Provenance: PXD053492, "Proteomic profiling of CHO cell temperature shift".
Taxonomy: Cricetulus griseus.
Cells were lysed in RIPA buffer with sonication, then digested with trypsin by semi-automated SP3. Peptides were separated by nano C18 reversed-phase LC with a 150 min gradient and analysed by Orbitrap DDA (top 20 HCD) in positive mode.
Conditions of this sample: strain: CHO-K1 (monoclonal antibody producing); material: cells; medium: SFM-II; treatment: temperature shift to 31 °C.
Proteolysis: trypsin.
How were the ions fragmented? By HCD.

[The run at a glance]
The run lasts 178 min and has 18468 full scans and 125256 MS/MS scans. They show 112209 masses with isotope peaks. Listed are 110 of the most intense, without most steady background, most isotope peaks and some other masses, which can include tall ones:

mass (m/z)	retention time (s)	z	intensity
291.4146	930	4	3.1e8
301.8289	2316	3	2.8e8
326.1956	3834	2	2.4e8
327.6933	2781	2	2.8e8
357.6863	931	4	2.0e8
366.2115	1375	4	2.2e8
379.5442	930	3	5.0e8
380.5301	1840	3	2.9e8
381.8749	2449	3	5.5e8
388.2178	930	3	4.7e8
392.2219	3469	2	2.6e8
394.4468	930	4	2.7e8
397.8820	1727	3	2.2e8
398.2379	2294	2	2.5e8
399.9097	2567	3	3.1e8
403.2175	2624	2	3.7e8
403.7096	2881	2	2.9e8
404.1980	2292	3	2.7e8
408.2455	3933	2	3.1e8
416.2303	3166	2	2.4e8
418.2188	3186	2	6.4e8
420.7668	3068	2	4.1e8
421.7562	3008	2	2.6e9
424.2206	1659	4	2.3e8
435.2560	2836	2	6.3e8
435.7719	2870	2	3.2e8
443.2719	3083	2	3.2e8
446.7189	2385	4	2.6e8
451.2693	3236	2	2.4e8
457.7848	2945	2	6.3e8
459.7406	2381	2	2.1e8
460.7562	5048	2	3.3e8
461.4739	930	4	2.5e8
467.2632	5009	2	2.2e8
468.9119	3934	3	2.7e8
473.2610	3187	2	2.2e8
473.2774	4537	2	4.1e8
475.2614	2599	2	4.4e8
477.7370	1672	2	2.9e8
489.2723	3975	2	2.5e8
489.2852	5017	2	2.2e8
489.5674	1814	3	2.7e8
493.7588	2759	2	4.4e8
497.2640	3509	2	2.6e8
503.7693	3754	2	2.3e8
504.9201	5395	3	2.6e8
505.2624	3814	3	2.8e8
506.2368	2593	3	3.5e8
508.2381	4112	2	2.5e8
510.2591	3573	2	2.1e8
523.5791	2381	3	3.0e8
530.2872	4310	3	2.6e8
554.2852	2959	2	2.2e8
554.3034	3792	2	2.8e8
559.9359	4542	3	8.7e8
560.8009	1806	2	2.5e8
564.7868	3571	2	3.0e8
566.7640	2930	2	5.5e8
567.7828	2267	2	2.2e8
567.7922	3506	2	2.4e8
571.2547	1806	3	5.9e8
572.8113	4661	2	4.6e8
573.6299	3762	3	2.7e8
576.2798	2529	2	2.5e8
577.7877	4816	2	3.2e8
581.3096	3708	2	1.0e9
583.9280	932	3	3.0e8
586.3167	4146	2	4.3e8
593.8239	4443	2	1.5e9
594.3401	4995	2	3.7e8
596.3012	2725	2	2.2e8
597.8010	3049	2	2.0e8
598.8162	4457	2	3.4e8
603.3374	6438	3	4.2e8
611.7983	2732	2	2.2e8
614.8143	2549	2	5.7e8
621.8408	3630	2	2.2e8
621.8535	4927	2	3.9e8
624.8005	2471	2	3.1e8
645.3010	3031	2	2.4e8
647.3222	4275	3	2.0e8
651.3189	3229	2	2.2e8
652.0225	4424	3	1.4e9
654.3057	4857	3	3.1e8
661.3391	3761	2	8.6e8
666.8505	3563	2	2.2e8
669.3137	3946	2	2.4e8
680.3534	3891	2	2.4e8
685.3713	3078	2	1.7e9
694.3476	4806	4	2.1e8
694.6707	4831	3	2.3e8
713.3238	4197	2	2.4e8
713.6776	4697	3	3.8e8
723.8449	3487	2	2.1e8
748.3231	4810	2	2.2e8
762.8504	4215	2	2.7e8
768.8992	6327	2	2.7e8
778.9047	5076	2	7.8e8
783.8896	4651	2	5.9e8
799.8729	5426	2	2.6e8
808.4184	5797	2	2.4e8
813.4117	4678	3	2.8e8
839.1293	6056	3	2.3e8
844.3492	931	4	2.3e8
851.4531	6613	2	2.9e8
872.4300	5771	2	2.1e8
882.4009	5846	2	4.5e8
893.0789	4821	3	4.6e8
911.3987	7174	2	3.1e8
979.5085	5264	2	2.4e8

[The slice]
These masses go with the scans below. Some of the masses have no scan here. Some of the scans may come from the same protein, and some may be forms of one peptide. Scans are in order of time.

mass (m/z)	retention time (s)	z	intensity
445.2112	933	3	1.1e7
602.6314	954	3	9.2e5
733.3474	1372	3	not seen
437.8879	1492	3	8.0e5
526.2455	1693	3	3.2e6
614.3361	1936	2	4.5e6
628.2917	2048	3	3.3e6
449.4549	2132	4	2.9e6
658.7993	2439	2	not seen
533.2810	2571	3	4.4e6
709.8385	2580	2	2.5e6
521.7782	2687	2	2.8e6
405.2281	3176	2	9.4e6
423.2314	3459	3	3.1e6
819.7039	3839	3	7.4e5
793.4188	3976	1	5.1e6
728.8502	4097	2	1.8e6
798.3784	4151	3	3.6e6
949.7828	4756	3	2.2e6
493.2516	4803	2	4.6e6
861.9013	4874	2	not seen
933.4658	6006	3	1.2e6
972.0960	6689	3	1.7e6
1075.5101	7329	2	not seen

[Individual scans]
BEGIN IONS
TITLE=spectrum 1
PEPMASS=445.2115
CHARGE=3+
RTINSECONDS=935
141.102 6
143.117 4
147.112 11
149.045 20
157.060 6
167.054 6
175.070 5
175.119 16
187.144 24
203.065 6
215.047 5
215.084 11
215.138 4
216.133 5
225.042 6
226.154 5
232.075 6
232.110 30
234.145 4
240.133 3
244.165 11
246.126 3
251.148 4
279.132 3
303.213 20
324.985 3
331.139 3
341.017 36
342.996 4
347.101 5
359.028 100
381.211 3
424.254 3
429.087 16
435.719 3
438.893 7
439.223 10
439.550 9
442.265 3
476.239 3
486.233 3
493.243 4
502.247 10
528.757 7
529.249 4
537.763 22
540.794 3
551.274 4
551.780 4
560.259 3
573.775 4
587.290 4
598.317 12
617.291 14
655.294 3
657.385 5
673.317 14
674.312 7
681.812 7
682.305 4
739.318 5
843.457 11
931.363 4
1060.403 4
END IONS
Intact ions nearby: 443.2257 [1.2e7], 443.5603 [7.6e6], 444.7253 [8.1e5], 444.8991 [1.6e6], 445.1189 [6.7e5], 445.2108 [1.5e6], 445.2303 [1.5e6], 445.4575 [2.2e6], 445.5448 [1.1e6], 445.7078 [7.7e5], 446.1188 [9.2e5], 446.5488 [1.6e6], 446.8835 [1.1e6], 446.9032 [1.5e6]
Ions assigned: 232.110 (a2), 537.763 (y10(2+)), 843.457 (y8), 147.112 (y1), 244.165 (y2), 502.247 (y9(2+)), 528.757 (y10-18(2+)), 657.385 (y6), 226.154 (y2-18), 347.101 (int. AC[Carbamidomethyl]D), 529.249 (y10-17(2+)), 493.243 (y9-18(2+)), 587.290 (y11(2+)), 442.265 (y4), 424.254 (y4-18), 331.139 (b3)
Peptide call: C[Carbamidomethyl]VAC[Carbamidomethyl]DASKPTPK (0.99)
Source protein: E3 SUMO-protein ligase RanBP2 (Ranbp2, A0A8C2QC64)

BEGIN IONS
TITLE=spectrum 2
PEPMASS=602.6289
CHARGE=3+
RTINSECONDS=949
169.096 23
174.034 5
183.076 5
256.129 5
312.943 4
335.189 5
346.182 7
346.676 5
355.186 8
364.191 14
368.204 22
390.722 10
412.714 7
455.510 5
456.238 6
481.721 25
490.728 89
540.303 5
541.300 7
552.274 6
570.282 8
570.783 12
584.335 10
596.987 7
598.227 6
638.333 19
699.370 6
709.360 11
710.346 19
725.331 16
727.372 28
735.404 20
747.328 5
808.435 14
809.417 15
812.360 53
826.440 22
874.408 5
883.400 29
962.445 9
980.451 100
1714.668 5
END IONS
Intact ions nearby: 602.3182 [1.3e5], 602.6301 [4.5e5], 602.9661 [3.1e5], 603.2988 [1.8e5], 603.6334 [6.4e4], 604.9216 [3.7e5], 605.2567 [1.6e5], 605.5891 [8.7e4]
Ions assigned: 980.451 (y10), 490.728 (y10(2+)), 812.360 (y8), 883.400 (y9), 727.372 (b7), 481.721 (y10-18(2+)), 169.096 (int. PA), 826.440 (b8), 710.346 (b7-17), 725.331 (y7), 809.417 (b8-17), 364.191 (b7(2+)), 808.435 (b8-18), 709.360 (b7-18), 962.445 (y10-18), 355.186 (b7-18(2+)), 552.274 (b5-17), 335.189 (y3), 256.129 (int. PAS)
Peptide call: QNKPTSAVPASSSSETSK (0.90)
Source protein: E3 SUMO-protein ligase RanBP2 (Ranbp2, A0A8C2QC64)

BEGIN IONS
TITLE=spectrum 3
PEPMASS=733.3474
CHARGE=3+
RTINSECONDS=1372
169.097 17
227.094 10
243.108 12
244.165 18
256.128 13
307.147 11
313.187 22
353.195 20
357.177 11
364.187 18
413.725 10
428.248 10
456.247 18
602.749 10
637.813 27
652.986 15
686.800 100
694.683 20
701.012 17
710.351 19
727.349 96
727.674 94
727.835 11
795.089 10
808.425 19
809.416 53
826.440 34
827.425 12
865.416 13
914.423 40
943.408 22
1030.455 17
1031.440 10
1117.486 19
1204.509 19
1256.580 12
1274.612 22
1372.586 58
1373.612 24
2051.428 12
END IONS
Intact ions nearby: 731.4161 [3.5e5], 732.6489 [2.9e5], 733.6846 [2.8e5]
Against scan 2, the neutral mass is about 392.16 Da heavier. Recurring here: scan 2's b7(2+) and b8. Shifted by that mass, divided by the ion's charge: scan 2's y3 to 727.349 (y6 here), y7 to 1117.486 (y10 here), y8 to 1204.509 (y11 here), y10 to 1372.586 (y13 here), y10(2+) to 686.800 (y13(2+) here).
Ions assigned: 686.800 (y13(2+)), 727.349 (y6), 727.674 (p-17(3+)), 1372.586 (y13), 809.416 (b8-17), 914.423 (y18(2+)), 826.440 (b8), 637.813 (y13-98(2+)), 1274.612 (y13-98), 943.408 (y8), 313.187 (y3-98), 353.195 (b3-18), 1204.509 (y11), 1117.486 (y10), 808.425 (b8-18), 710.351 (b7-17), 456.247 (int. PTSAV), 364.187 (b7(2+)), 244.165 (y2), 169.097 (int. PA), 1030.455 (y9), 256.128 (int. PAS), 243.108 (b2), 357.177 (int. PTSA), 727.835 (b15-17(2+)), 413.725 (b8(2+)), 602.749 (y11(2+))
Peptide call: QNKPTSAVPASSSSETSKS[Phospho]PK (0.95)
Source protein: E3 SUMO-protein ligase RanBP2 (Ranbp2, A0A8C2QC64)

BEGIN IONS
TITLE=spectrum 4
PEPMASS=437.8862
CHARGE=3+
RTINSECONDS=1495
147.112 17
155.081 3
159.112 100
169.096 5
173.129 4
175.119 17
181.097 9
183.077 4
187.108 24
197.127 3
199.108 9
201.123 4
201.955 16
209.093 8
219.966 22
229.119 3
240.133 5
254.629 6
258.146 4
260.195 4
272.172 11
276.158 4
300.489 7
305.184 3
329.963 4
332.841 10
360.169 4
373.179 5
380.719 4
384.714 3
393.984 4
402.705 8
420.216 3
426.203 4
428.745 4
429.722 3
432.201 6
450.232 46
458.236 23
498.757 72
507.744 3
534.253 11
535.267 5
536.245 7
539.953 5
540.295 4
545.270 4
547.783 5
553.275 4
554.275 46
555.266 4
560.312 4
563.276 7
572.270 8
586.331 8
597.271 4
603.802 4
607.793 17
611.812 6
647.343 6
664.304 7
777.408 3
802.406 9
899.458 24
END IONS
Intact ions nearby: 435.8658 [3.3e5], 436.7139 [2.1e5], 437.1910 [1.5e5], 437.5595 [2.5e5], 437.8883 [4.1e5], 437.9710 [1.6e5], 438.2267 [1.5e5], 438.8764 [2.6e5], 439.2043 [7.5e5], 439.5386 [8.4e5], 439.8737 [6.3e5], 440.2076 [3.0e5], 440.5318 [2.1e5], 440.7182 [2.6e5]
Ions assigned: 159.112 (a2), 498.757 (y9(2+)), 554.275 (y10-18(2+)), 450.232 (y8(2+)), 187.108 (b2), 899.458 (y8), 458.236 (y4), 175.119 (y1), 332.841 (y9(3+)), 181.097 (y3(2+)), 802.406 (y7), 586.331 (y5), 563.276 (y10(2+)), 169.096 (b2-18), 240.133 (int. EK-18), 258.146 (int. EK), 201.123 (int. VE-28), 229.119 (int. VE), 155.081 (int. PG)
Peptide call: SVEPPSEKPGER (0.99)
Source protein: Gem nuclear organelle associated protein 8 (Gemin8, A0A8C2LWK8)

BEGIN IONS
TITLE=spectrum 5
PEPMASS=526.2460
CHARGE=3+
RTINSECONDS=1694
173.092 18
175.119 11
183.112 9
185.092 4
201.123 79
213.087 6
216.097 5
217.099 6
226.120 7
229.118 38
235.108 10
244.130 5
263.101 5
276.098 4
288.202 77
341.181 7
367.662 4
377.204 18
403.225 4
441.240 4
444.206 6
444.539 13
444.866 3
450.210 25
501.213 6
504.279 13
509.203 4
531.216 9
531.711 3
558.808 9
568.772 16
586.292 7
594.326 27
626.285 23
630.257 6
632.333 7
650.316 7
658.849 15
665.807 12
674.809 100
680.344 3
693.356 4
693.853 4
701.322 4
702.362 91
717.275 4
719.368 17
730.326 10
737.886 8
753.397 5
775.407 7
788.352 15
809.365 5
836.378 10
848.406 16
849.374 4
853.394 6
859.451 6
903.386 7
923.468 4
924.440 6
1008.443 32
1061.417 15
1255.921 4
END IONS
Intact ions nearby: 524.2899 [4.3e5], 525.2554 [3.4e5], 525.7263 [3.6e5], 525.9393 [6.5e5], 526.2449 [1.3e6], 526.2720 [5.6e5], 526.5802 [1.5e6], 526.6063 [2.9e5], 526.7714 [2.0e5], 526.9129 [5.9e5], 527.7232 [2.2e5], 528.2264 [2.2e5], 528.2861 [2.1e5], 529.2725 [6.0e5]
Ions assigned: 674.809 (y11(2+)), 201.123 (a2), 288.202 (y2), 229.118 (b2), 1008.443 (y8), 450.210 (y11(3+)), 626.285 (y10(2+)), 719.368 (y6), 848.406 (y7), 568.772 (y9(2+)), 504.279 (y4), 665.807 (y11-18(2+)), 175.119 (y1), 730.326 (y12-18(2+)), 341.181 (int. PDK), 632.333 (y5), 213.087 (int. PD), 501.213 (int. PDKC[Carbamidomethyl]), 630.257 (int. PDKC[Carbamidomethyl]E), 244.130 (y4-17(2+)), 216.097 (int. SQ), 403.225 (y3), 185.092 (int. PD-28)
Peptide call: VEPDKC[Carbamidomethyl]ESQTDIR (0.99)
Source protein: E3 SUMO-protein ligase RanBP2 (Ranbp2, A0A8C2QC64)

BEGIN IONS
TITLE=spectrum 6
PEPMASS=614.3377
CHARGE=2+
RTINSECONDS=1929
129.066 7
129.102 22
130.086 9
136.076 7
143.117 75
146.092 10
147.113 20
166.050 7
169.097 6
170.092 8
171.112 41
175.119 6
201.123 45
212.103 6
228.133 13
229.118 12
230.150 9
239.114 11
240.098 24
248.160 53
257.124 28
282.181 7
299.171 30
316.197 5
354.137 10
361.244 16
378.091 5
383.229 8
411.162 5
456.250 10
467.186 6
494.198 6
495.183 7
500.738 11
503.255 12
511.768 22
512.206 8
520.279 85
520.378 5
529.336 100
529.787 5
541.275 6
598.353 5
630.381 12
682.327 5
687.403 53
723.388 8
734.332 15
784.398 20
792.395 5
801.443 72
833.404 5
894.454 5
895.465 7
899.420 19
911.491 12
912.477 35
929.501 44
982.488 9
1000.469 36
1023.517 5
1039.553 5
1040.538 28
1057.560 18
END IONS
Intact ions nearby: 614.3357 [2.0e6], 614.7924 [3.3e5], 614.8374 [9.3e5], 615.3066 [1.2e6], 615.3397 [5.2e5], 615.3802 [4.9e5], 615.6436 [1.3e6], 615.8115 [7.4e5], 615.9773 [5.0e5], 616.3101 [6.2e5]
Ions assigned: 529.336 (y5), 520.279 (y10-18(2+)), 143.117 (a2), 801.443 (y8), 248.160 (y2), 687.403 (y7), 929.501 (y9), 171.112 (b2), 912.477 (y9-17), 299.171 (b3), 257.124 (int. QQ), 1040.538 (y10-17), 129.102 (y1-18), 147.113 (y1), 1057.560 (y10), 361.244 (y3), 228.133 (int. VQ), 630.381 (y6), 911.491 (y9-18), 456.250 (y9-18(2+)), 130.086 (y1-17), 230.150 (y2-18), 383.229 (int. TPAI), 282.181 (int. PAI), 169.097 (int. PA), 541.275 (b5), 1039.553 (y10-18)
Peptide call: AVQQNGTPAITK (0.99)
Source protein: Elongation of very long chain fatty acids protein 1 (Elovl1, G3HFH1)

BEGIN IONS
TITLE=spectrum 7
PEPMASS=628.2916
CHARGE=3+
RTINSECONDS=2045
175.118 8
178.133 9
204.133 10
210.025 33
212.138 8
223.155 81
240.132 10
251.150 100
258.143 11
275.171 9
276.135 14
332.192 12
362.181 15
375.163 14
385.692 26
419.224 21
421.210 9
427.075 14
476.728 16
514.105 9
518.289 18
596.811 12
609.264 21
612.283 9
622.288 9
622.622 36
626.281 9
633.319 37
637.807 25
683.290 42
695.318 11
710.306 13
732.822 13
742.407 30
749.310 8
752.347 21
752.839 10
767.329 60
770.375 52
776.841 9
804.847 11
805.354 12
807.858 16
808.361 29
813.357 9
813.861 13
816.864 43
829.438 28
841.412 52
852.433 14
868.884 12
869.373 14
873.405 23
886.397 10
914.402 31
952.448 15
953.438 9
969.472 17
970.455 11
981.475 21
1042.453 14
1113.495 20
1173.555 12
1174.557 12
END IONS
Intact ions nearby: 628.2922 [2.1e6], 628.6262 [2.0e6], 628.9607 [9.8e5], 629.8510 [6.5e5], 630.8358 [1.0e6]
Ions assigned: 251.150 (b2), 223.155 (a2), 767.329 (b7), 770.375 (y7), 841.412 (y8), 816.864 (y15(2+)), 683.290 (b12(2+)), 633.319 (y6), 622.622 (p-17(3+)), 914.402 (b8), 808.361 (y15-17(2+)), 385.692 (y7(2+)), 637.807 (y12(2+)), 873.405 (y16(2+)), 419.224 (y4), 609.264 (b5), 752.347 (y14(2+)), 1113.495 (b10), 518.289 (y5), 969.472 (y9), 807.858 (y15-18(2+)), 476.728 (y9-17(2+)), 362.181 (b3-18), 952.448 (y9-17), 1042.453 (b9), 375.163 (b7-18(2+)), 276.135 (int. FQ), 732.822 (b13(2+)), 710.306 (b6), 805.354 (b15(2+)+i), 332.192 (y3), 1174.557 (y11+i), 1173.555 (y11), 868.884 (b16(2+)), 804.847 (b15(2+)), 258.143 (y2-17), 695.318 (y13(2+)), 886.397 (a8), 622.288 (p-18(3+)), 421.210 (y8(2+)), 275.171 (y2), 749.310 (b7-18)
Peptide call: HLENDTGFQAHDVSGQK (0.99)
Source protein: E3 SUMO-protein ligase RanBP2 (Ranbp2, A0A8C2QC64)

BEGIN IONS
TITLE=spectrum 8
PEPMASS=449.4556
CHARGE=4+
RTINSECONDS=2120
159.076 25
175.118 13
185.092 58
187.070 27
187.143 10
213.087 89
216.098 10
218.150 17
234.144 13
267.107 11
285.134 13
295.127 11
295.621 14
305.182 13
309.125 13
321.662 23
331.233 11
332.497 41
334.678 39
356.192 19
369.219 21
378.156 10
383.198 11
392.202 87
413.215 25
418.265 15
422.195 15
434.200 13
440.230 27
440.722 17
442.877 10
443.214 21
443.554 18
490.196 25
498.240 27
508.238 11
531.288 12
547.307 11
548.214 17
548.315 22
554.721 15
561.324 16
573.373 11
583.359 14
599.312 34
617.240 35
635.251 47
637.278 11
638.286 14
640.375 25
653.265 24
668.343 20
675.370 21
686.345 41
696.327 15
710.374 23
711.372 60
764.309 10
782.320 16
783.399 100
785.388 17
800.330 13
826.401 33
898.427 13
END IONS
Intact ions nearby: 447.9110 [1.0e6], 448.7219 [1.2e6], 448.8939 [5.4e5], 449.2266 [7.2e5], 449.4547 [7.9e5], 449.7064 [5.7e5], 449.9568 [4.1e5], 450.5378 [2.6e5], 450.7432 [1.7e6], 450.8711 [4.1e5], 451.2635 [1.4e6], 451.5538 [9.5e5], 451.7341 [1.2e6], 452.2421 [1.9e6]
Ions assigned: 783.399 (y7), 392.202 (y7(2+)), 635.251 (b6-18), 686.345 (y6), 332.497 (y9(3+)), 599.312 (y5), 498.240 (y9(2+)), 413.215 (y3), 653.265 (b6), 668.343 (y6-18), 548.214 (b5-18), 782.320 (b7-18), 898.427 (y8), 800.330 (b7), 383.198 (y7-18(2+))
Peptide call: EQHNGSFPDPSSVHEK (0.90)
Source protein: Vacuole membrane protein 1 (Vmp1, A0A8C2LNA4)
Further peaks fit a co-eluting peptide: ADYEIASK, charge 2, m/z 448.72; its peaks: 187.070 (b2), 234.144 (y2), 305.182 (y3), 418.265 (y4), 547.307 (y5), 710.374 (y6)

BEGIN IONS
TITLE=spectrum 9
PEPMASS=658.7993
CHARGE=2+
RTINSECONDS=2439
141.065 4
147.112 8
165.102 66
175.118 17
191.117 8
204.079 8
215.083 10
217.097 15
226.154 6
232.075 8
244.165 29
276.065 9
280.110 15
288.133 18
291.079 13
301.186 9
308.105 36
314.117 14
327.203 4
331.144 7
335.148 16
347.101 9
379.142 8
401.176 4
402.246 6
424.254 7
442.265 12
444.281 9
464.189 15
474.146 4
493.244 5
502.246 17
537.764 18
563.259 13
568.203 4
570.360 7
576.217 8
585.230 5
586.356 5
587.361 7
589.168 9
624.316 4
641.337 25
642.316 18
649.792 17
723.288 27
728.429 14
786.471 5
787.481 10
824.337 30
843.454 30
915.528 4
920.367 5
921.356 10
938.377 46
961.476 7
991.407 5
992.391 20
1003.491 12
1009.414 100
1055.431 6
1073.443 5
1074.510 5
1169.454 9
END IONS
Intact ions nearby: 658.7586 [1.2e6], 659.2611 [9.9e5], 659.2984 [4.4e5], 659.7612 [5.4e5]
Compared with scan 1, the neutral mass is about 17.03 Da lighter. Shared peaks include that scan's y1, y2, y4, y8, y9(2+) and y10(2+). Moved by the same mass: scan 1's b3 to 314.117.
Ions assigned: 843.454 (y8), 244.165 (y2), 537.764 (y10(2+)), 649.792 (p-18(2+)), 502.246 (y9(2+)), 728.429 (y7), 314.117 (b3), 442.265 (y4), 1003.491 (y9), 215.083 (a2), 589.168 (b5), 347.101 (int. AC[Carbamidomethyl]D), 147.112 (y1), 424.254 (y4-18), 570.360 (y5), 331.144 (int. VAC[Carbamidomethyl]), 226.154 (y2-18), 1055.431 (b10-18), 1073.443 (b10), 1074.510 (y10), 493.244 (y9-18(2+)), 327.203 (y3-18), 474.146 (b4)
Peptide call: C[Pyro-carbamidomethyl]VAC[Carbamidomethyl]DASKPTPK (0.75)
Source protein: E3 SUMO-protein ligase RanBP2 (Ranbp2, A0A8C2QC64), if the peptide is right

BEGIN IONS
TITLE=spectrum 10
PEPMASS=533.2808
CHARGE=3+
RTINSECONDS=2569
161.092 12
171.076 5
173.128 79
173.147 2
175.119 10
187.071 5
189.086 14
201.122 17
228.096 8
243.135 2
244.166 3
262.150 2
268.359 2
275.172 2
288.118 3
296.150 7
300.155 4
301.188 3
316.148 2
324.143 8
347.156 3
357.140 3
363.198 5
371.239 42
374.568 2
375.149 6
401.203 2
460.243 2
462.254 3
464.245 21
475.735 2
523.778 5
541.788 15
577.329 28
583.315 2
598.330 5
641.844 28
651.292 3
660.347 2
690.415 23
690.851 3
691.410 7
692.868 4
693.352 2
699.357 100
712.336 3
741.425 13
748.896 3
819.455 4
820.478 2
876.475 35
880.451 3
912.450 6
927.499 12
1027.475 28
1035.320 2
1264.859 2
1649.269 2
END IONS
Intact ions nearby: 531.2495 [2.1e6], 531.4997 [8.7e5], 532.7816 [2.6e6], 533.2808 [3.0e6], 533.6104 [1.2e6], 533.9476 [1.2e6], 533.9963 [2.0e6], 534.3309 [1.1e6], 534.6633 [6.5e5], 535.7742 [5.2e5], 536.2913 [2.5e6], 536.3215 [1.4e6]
Ions assigned: 699.357 (y13(2+)), 173.128 (a2), 371.239 (y3), 641.844 (y12(2+)), 201.122 (b2), 541.788 (y10(2+)), 175.119 (y1), 598.330 (y11(2+)), 748.896 (y14(2+)), 690.851 (y13-17(2+)), 316.148 (b3), 583.315 (y5)
Peptide call: TVDSLGQGTRPDPVR (0.99)
Source protein: ATP-dependent RNA helicase (Ddx10, G3HFP5)

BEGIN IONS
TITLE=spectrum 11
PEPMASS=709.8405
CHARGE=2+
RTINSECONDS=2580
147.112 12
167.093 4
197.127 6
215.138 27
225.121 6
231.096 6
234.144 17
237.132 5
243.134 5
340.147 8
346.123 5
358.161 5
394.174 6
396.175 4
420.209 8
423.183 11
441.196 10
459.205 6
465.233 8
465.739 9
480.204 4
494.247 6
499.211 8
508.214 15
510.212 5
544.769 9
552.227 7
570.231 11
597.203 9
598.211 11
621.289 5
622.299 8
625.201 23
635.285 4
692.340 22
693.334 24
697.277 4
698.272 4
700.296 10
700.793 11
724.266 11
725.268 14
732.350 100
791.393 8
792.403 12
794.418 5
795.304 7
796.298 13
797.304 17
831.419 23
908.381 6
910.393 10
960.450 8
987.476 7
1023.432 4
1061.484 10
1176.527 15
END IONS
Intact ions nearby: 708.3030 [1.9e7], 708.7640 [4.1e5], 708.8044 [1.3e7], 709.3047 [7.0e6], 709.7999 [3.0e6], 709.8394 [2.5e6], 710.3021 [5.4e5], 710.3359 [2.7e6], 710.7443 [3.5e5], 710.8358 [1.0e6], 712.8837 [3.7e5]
Ions assigned: 732.350 (y7), 215.138 (a2), 831.419 (y8), 234.144 (y2), 1176.527 (y11), 147.112 (y1), 570.231 (b5-18), 441.196 (b4-18), 340.147 (b3-18), 420.209 (y4), 499.211 (int. PSQGE), 960.450 (y9), 459.205 (b4), 197.127 (int. VP), 231.096 (int. TE), 225.121 (b2-18), 346.123 (int. DTE), 243.134 (b2), 358.161 (b3)
Peptide call: EIDTEVPSQGESK (0.90)
Source protein: E3 SUMO-protein ligase RanBP2 (Ranbp2, A0A8C2QC64)

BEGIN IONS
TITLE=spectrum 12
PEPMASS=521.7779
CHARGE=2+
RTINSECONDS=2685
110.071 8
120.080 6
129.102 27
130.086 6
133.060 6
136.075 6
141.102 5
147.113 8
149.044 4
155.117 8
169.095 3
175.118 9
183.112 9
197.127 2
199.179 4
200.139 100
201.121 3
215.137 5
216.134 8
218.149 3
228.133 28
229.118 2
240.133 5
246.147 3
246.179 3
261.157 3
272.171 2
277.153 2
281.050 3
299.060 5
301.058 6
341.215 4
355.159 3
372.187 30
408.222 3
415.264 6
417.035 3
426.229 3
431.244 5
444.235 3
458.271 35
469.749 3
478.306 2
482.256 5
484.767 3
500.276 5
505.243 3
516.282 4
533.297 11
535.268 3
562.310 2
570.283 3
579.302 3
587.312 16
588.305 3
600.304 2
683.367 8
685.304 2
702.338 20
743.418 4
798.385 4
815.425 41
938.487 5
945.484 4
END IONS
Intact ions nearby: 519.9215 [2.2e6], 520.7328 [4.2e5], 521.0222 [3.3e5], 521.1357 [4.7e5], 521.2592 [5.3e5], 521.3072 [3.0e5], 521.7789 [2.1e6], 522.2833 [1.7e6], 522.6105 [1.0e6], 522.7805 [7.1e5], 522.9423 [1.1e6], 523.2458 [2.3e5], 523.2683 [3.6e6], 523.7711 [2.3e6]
Ions assigned: 200.139 (a2), 815.425 (y8), 372.187 (y4), 228.133 (b2), 702.338 (y7), 587.312 (y6), 216.134 (int. SK), 133.060 (y1), 141.102 (int. PA-28), 240.133 (int. PAA), 500.276 (y5), 341.215 (b3), 201.121 (int. LD-28), 355.159 (y4-17), 169.095 (int. PA), 570.283 (y6-17), 229.118 (int. LD)
Peptide call: NILDSKPAAN (0.99)
Source protein: Coronin (Coro1c, G3HI96)

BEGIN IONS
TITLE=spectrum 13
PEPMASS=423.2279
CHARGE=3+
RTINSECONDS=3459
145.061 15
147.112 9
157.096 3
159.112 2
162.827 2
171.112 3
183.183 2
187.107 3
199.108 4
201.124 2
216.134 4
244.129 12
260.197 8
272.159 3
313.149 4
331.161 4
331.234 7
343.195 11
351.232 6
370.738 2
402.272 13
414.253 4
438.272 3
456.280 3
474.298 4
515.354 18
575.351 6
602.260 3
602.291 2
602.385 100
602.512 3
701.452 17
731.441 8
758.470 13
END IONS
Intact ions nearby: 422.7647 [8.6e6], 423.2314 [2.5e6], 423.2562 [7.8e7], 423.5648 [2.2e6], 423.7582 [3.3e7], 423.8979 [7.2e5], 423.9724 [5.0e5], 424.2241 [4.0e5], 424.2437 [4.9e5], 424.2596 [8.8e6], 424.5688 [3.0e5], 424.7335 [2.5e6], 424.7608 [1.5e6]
Ions assigned: no assignments
Peptide call: no peptide assigned
Some peaks fit a peptide that may have been co-isolated: SGVSLAALK, charge 2, m/z 423.26; its peaks: 145.061 (b2), 147.112 (y1), 244.129 (b3), 260.197 (y2), 331.161 (b4), 331.234 (y3), 402.272 (y4), 515.354 (y5), 602.385 (y6), 701.452 (y7)

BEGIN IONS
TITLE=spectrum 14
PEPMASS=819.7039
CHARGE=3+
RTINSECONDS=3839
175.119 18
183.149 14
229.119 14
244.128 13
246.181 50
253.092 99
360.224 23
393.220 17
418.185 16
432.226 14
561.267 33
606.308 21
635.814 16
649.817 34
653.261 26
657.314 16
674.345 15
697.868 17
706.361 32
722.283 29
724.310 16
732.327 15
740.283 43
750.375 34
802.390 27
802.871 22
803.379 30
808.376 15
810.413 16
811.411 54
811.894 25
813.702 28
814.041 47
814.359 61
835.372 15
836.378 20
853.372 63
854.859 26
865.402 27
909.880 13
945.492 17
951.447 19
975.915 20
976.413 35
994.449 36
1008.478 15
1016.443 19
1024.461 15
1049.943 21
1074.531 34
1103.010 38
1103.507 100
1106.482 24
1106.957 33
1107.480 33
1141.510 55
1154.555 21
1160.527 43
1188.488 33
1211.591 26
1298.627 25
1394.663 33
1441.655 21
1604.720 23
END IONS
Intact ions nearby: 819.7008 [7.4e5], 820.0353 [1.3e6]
Ions assigned: 253.092 (b2), 853.372 (b9), 1141.510 (y9), 246.181 (y2), 814.041 (p-18(3+)+i), 1160.527 (y21(2+)), 740.283 (b8), 1103.010 (y20(2+)), 994.449 (y8), 976.413 (b18(2+)+i), 750.375 (y6), 1188.488 (b12), 803.379 (y13(2+)+i), 722.283 (b8-18), 813.702 (p-18(3+)), 865.402 (y7), 653.261 (b7), 360.224 (y3), 1604.720 (y13), 802.871 (y13(2+)), 1441.655 (y12), 975.915 (b18(2+)), 1016.443 (b10), 418.185 (b9-18(2+)), 732.327 (b14(2+)), 835.372 (b9-18), 244.128 (int. DK), 909.880 (b17-18(2+))
Peptide call: HDGTGGQSIYGDKFEDENFNVK (0.99)
Source protein: E3 SUMO-protein ligase RanBP2 (Ranbp2, A0A8C2QC64)

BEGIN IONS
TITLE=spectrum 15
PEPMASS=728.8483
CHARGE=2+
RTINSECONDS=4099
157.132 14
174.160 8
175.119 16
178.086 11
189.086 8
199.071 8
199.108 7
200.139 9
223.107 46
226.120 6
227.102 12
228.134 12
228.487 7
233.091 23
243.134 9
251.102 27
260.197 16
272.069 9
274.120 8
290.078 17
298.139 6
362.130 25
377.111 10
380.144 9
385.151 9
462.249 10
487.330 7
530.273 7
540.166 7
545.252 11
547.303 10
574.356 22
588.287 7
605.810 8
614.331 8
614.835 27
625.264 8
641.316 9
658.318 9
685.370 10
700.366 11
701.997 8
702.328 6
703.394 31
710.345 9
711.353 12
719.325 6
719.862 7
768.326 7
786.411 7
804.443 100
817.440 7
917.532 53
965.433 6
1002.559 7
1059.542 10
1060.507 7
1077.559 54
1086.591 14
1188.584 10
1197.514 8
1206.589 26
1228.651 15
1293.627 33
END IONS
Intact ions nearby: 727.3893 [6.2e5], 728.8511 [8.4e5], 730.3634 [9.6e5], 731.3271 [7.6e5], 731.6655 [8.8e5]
Ions assigned: 804.443 (y7), 1077.559 (y9), 917.532 (y8), 223.107 (a2), 1293.627 (y11), 703.394 (y6), 251.102 (b2), 1206.589 (y10), 362.130 (b3-18), 233.091 (b2-18), 574.356 (y5), 290.078 (int. EC[Carbamidomethyl]), 260.197 (y2), 228.134 (int. NL), 377.111 (int. SEC[Carbamidomethyl]), 1188.584 (y10-18), 1059.542 (y9-18), 272.069 (int. EC[Carbamidomethyl]-18), 380.144 (b3), 200.139 (int. NL-28), 274.120 (int. C[Carbamidomethyl]L), 1197.514 (b10), 540.166 (b4), 487.330 (y4), 530.273 (y9-18(2+))
Peptide call: YSEC[Carbamidomethyl]LTESNLIK (0.99)
Source protein: Protein-glutamine gamma-glutamyltransferase 2 (Tgm2, G3GXZ0)

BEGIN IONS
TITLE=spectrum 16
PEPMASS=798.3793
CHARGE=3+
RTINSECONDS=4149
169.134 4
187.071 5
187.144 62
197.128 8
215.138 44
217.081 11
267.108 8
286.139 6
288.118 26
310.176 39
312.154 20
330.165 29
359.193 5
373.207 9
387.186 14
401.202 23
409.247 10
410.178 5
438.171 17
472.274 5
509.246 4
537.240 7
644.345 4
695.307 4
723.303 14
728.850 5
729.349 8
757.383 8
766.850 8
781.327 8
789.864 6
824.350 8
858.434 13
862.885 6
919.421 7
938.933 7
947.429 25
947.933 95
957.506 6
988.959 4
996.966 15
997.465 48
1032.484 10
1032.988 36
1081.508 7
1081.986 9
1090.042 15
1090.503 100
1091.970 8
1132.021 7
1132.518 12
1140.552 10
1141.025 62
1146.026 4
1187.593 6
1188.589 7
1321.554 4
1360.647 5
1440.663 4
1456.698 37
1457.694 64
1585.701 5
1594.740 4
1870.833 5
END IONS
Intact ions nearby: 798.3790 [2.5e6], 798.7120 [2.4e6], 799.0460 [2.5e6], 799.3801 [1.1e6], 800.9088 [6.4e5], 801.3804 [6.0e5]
Ions assigned: 1457.694 (y13+i), 187.144 (a2), 215.138 (b2), 310.176 (y2), 1456.698 (y13), 330.165 (b3), 288.118 (int. TDA), 947.429 (y17(2+)), 401.202 (b4), 312.154 (b3-18), 438.171 (int. GNEH), 996.966 (y18(2+)), 387.186 (int. TDAV), 858.434 (y7), 1032.484 (y19(2+)), 409.247 (y3), 373.207 (a4), 729.349 (y13(2+)+i), 757.383 (y6), 197.128 (b2-18), 1188.589 (y10+i), 286.139 (int. DAV), 1187.593 (y10), 957.506 (y8), 728.850 (y13(2+))
Peptide call: ITDAVGNEHPGDTEVTNSFVYK (0.99)
Source protein: E3 SUMO-protein ligase RanBP2 (Ranbp2, A0A8C2QC64)

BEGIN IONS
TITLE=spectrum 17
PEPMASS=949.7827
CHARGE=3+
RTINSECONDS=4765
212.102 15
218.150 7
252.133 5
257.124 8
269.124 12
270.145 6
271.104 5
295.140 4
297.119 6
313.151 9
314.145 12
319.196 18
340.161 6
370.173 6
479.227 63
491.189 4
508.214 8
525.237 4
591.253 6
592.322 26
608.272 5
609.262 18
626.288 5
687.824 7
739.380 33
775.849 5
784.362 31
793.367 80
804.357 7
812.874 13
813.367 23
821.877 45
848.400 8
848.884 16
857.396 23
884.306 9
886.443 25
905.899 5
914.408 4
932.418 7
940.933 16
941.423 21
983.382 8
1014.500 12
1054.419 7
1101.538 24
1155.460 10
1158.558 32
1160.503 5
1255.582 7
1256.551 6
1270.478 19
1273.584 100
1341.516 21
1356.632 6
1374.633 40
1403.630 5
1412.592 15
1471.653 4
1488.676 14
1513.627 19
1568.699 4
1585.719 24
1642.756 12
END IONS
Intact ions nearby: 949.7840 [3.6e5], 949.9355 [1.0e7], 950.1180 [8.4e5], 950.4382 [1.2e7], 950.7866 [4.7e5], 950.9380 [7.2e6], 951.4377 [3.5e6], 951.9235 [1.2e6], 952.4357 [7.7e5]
Ions assigned: no assignments
Peptide call: no peptide assigned

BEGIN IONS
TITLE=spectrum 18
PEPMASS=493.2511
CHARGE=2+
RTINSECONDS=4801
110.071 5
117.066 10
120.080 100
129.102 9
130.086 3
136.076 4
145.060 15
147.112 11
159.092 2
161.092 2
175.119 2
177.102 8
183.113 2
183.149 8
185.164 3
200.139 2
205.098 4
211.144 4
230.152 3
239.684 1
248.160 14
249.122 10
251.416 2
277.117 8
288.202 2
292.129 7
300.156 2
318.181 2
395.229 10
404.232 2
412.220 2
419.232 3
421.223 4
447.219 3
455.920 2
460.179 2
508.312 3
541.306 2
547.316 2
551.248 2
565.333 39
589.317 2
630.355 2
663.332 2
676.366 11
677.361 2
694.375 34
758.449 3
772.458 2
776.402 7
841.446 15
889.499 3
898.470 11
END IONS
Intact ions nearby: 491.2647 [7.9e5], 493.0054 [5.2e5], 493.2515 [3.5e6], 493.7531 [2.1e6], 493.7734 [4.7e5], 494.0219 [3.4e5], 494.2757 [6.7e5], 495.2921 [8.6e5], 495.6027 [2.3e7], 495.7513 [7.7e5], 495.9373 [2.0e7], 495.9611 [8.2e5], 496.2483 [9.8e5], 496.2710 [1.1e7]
Ions assigned: 120.080 (F immonium), 565.333 (y5), 694.375 (y6), 145.060 (b2), 841.446 (y7), 248.160 (y2), 676.366 (y6-18), 147.112 (y1), 898.470 (y8), 117.066 (a2), 395.229 (y3), 249.122 (int. FT), 129.102 (y1-18), 177.102 (int. GF-28), 277.117 (int. FE), 292.129 (b3), 421.223 (y7(2+)), 205.098 (int. GF), 130.086 (y1-17), 508.312 (y4), 447.219 (int. FEGL), 230.152 (y2-18), 300.156 (int. EGL), 460.179 (b5-18), 318.181 (int. GLF), 412.220 (y7-18(2+))
Peptide call: SGFEGLFTK (0.99)
Source protein: E3 SUMO-protein ligase RanBP2 (Ranbp2, A0A8C2QC64)

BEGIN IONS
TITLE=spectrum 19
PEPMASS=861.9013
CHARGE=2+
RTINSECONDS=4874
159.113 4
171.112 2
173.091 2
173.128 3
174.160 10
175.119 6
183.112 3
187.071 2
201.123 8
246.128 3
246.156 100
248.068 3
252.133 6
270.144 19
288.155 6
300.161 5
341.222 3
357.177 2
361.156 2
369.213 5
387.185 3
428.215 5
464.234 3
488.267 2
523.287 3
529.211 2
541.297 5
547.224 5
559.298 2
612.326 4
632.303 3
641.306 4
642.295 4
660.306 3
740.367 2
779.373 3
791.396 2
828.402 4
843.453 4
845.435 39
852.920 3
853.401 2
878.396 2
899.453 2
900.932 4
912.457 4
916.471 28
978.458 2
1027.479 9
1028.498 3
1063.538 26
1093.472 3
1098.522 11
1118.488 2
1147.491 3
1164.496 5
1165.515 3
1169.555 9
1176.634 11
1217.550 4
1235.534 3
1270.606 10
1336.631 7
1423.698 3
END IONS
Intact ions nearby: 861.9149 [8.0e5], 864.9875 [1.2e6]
Ions assigned: no assignments
Peptide call: no reliable match
Some peaks fit a peptide that may have been co-isolated: LGESC[Carbamidomethyl]LFAPANVTSEK, charge 2, m/z 861.92; its peaks: 171.112 (b2), 387.185 (b4), 464.234 (y4), 660.306 (b6), 845.435 (y8), 916.471 (y9), 1063.538 (y10)

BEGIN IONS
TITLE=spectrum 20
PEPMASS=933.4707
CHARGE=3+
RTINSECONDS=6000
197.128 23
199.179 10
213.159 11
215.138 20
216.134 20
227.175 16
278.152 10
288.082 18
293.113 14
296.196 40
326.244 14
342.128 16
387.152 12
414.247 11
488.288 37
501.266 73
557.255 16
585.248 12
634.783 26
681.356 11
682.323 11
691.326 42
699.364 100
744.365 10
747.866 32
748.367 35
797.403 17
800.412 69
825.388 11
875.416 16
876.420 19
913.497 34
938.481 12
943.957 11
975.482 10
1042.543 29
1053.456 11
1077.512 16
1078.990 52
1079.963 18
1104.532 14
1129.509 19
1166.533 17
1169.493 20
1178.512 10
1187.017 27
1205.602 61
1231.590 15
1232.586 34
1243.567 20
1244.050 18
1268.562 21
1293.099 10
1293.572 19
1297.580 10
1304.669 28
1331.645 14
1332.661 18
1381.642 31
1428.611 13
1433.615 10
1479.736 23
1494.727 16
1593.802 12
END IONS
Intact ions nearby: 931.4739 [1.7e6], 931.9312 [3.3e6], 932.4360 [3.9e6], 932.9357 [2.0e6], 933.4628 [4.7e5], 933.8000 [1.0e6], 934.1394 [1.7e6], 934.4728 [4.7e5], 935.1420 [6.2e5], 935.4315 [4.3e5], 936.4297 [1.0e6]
Ions assigned: 699.364 (y6), 501.266 (y4), 800.412 (y7), 1205.602 (y10), 691.326 (b13(2+)), 748.367 (b14(2+)+i), 913.497 (y8), 747.866 (b14(2+)), 1381.642 (b13), 1042.543 (y9), 1304.669 (y11), 634.783 (b12(2+)), 197.128 (int. LT-18), 1268.562 (b12), 1169.493 (b11), 215.138 (int. LT), 216.134 (b2), 797.403 (b15(2+)), 227.175 (int. LI), 1494.727 (b14), 557.255 (b5), 342.128 (int. PED), 326.244 (int. VLI), 293.113 (int. YE), 1593.802 (b15), 585.248 (b11(2+)), 213.159 (int. VL), 681.356 (y6-18), 682.323 (b13-18(2+)), 199.179 (int. LI-28)
Peptide call: SKPEDPPSDTDVLIVYELTPTPEQK (0.99)
Source protein: E3 SUMO-protein ligase RanBP2 (Ranbp2, A0A8C2QC64)

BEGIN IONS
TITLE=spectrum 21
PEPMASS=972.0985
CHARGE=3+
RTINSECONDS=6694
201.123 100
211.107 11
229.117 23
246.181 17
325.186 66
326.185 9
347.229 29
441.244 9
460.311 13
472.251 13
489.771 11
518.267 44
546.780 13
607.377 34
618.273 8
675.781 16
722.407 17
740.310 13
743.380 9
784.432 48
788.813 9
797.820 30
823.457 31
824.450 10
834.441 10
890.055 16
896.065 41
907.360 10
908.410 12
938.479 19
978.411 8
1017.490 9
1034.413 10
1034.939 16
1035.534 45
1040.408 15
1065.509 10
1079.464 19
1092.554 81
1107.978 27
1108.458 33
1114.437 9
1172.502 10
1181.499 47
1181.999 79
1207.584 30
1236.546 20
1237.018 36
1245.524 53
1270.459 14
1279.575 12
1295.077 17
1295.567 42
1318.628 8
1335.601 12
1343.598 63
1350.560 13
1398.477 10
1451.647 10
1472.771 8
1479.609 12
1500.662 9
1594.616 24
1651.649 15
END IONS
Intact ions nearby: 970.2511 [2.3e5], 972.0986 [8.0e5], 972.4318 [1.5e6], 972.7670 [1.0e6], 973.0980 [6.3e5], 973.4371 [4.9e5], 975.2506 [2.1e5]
Ions assigned: 201.123 (a2), 1092.554 (y10), 1181.999 (y20(2+)+i), 325.186 (int. PVQ), 1343.598 (y23(2+)), 1245.524 (y21(2+)), 1181.499 (y20(2+)), 1035.534 (y9), 518.267 (y9(2+)), 1295.567 (y22(2+)+i), 896.065 (y23(3+)), 1237.018 (y21-17(2+)), 607.377 (y5), 823.457 (y7), 1207.584 (y11), 347.229 (y3), 1107.978 (y19(2+)), 229.117 (b2), 938.479 (y8), 246.181 (y2), 1295.077 (y22(2+)), 722.407 (y6), 460.311 (y4), 546.780 (y10(2+)), 472.251 (int. PVQF), 211.107 (b2-18), 1451.647 (y13), 1172.502 (y20-18(2+)), 1318.628 (y12-18)
Peptide call: EVPVQFFDRDDDDEDGPDTDFLTVK (0.99)
Source protein: ATP-dependent RNA helicase (Ddx10, G3HFP5)

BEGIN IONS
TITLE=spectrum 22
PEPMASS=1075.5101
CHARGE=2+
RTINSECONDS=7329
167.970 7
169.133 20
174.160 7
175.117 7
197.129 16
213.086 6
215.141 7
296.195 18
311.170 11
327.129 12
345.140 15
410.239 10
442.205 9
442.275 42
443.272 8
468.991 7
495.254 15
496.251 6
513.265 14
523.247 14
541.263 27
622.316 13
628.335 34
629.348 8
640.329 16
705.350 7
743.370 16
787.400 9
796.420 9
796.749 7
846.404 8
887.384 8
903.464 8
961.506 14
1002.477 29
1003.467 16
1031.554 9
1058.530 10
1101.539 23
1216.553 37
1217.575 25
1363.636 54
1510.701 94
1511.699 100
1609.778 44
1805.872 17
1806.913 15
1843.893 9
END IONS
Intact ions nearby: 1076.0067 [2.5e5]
Ions assigned: 1511.699 (y13+i), 1510.701 (y13), 1363.636 (y12), 1609.778 (y14), 442.275 (y4), 1216.553 (y11), 628.335 (y6), 1002.477 (y9), 541.263 (b5), 1101.539 (y10), 169.133 (int. PV-28), 296.195 (int. PVV), 1805.872 (y16), 640.329 (b6), 197.129 (int. PV), 743.370 (y7), 345.140 (b3), 513.265 (a5), 523.247 (b5-18), 622.316 (b6-18), 327.129 (b3-18), 311.170 (int. NPV), 410.239 (int. NPVV), 787.400 (b7), 846.404 (y15-17(2+)), 903.464 (y16(2+)), 175.117 (y1), 213.086 (b2-18)
Peptide call: ETNPVVFFDVC[Carbamidomethyl]VDGEPLGR (0.99)
Source protein: E3 SUMO-protein ligase RanBP2 (Ranbp2, A0A8C2QC64)

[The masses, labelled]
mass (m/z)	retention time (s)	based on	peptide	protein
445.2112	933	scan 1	C[Carbamidomethyl]VAC[Carbamidomethyl]DASKPTPK	Ranbp2
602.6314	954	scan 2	QNKPTSAVPASSSSETSK	Ranbp2
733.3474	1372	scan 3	QNKPTSAVPASSSSETSKS[Phospho]PK	Ranbp2
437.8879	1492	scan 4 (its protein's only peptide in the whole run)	SVEPPSEKPGER	Gemin8 (rests on one peptide)
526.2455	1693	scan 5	VEPDKC[Carbamidomethyl]ESQTDIR	Ranbp2
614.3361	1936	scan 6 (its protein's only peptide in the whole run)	AVQQNGTPAITK	Elovl1 (rests on one peptide)
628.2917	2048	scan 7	HLENDTGFQAHDVSGQK	Ranbp2
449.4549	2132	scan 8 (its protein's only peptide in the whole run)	EQHNGSFPDPSSVHEK	Vmp1 (rests on one peptide)
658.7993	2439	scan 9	C[Pyro-carbamidomethyl]VAC[Carbamidomethyl]DASKPTPK (uncertain)	Ranbp2, if the peptide is right
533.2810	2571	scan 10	TVDSLGQGTRPDPVR	Ddx10
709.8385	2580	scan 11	EIDTEVPSQGESK	Ranbp2
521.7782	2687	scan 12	NILDSKPAAN	Coro1c
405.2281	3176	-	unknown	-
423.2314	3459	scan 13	unknown	-
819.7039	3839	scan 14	HDGTGGQSIYGDKFEDENFNVK	Ranbp2
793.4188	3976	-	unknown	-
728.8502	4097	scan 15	YSEC[Carbamidomethyl]LTESNLIK	Tgm2
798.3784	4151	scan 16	ITDAVGNEHPGDTEVTNSFVYK	Ranbp2
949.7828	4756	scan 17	unknown	-
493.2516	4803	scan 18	SGFEGLFTK	Ranbp2
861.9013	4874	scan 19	unknown	-
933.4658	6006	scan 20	SKPEDPPSDTDVLIVYELTPTPEQK	Ranbp2
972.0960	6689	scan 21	EVPVQFFDRDDDDEDGPDTDFLTVK	Ddx10
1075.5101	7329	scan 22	ETNPVVFFDVC[Carbamidomethyl]VDGEPLGR	Ranbp2

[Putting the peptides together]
- Scans 1, 2, 3, 5, 7, 11, 14, 16, 18, 20 and 22: 11 peptides of E3 SUMO-protein ligase RanBP2 (Ranbp2, A0A8C2QC64). These scans cover residues 1626-1655, 1676-1687, 1793-1809, 2451-2463, 2497-2521, 2647-2668, 2699-2711, 2931-2949 and 3000-3021 of its 3094 residues. Scan 9 may belong here too.
- Scans 10 and 21: 2 peptides of ATP-dependent RNA helicase (Ddx10, G3HFP5). These scans cover residues 4-18 and 618-642 of its 877 residues.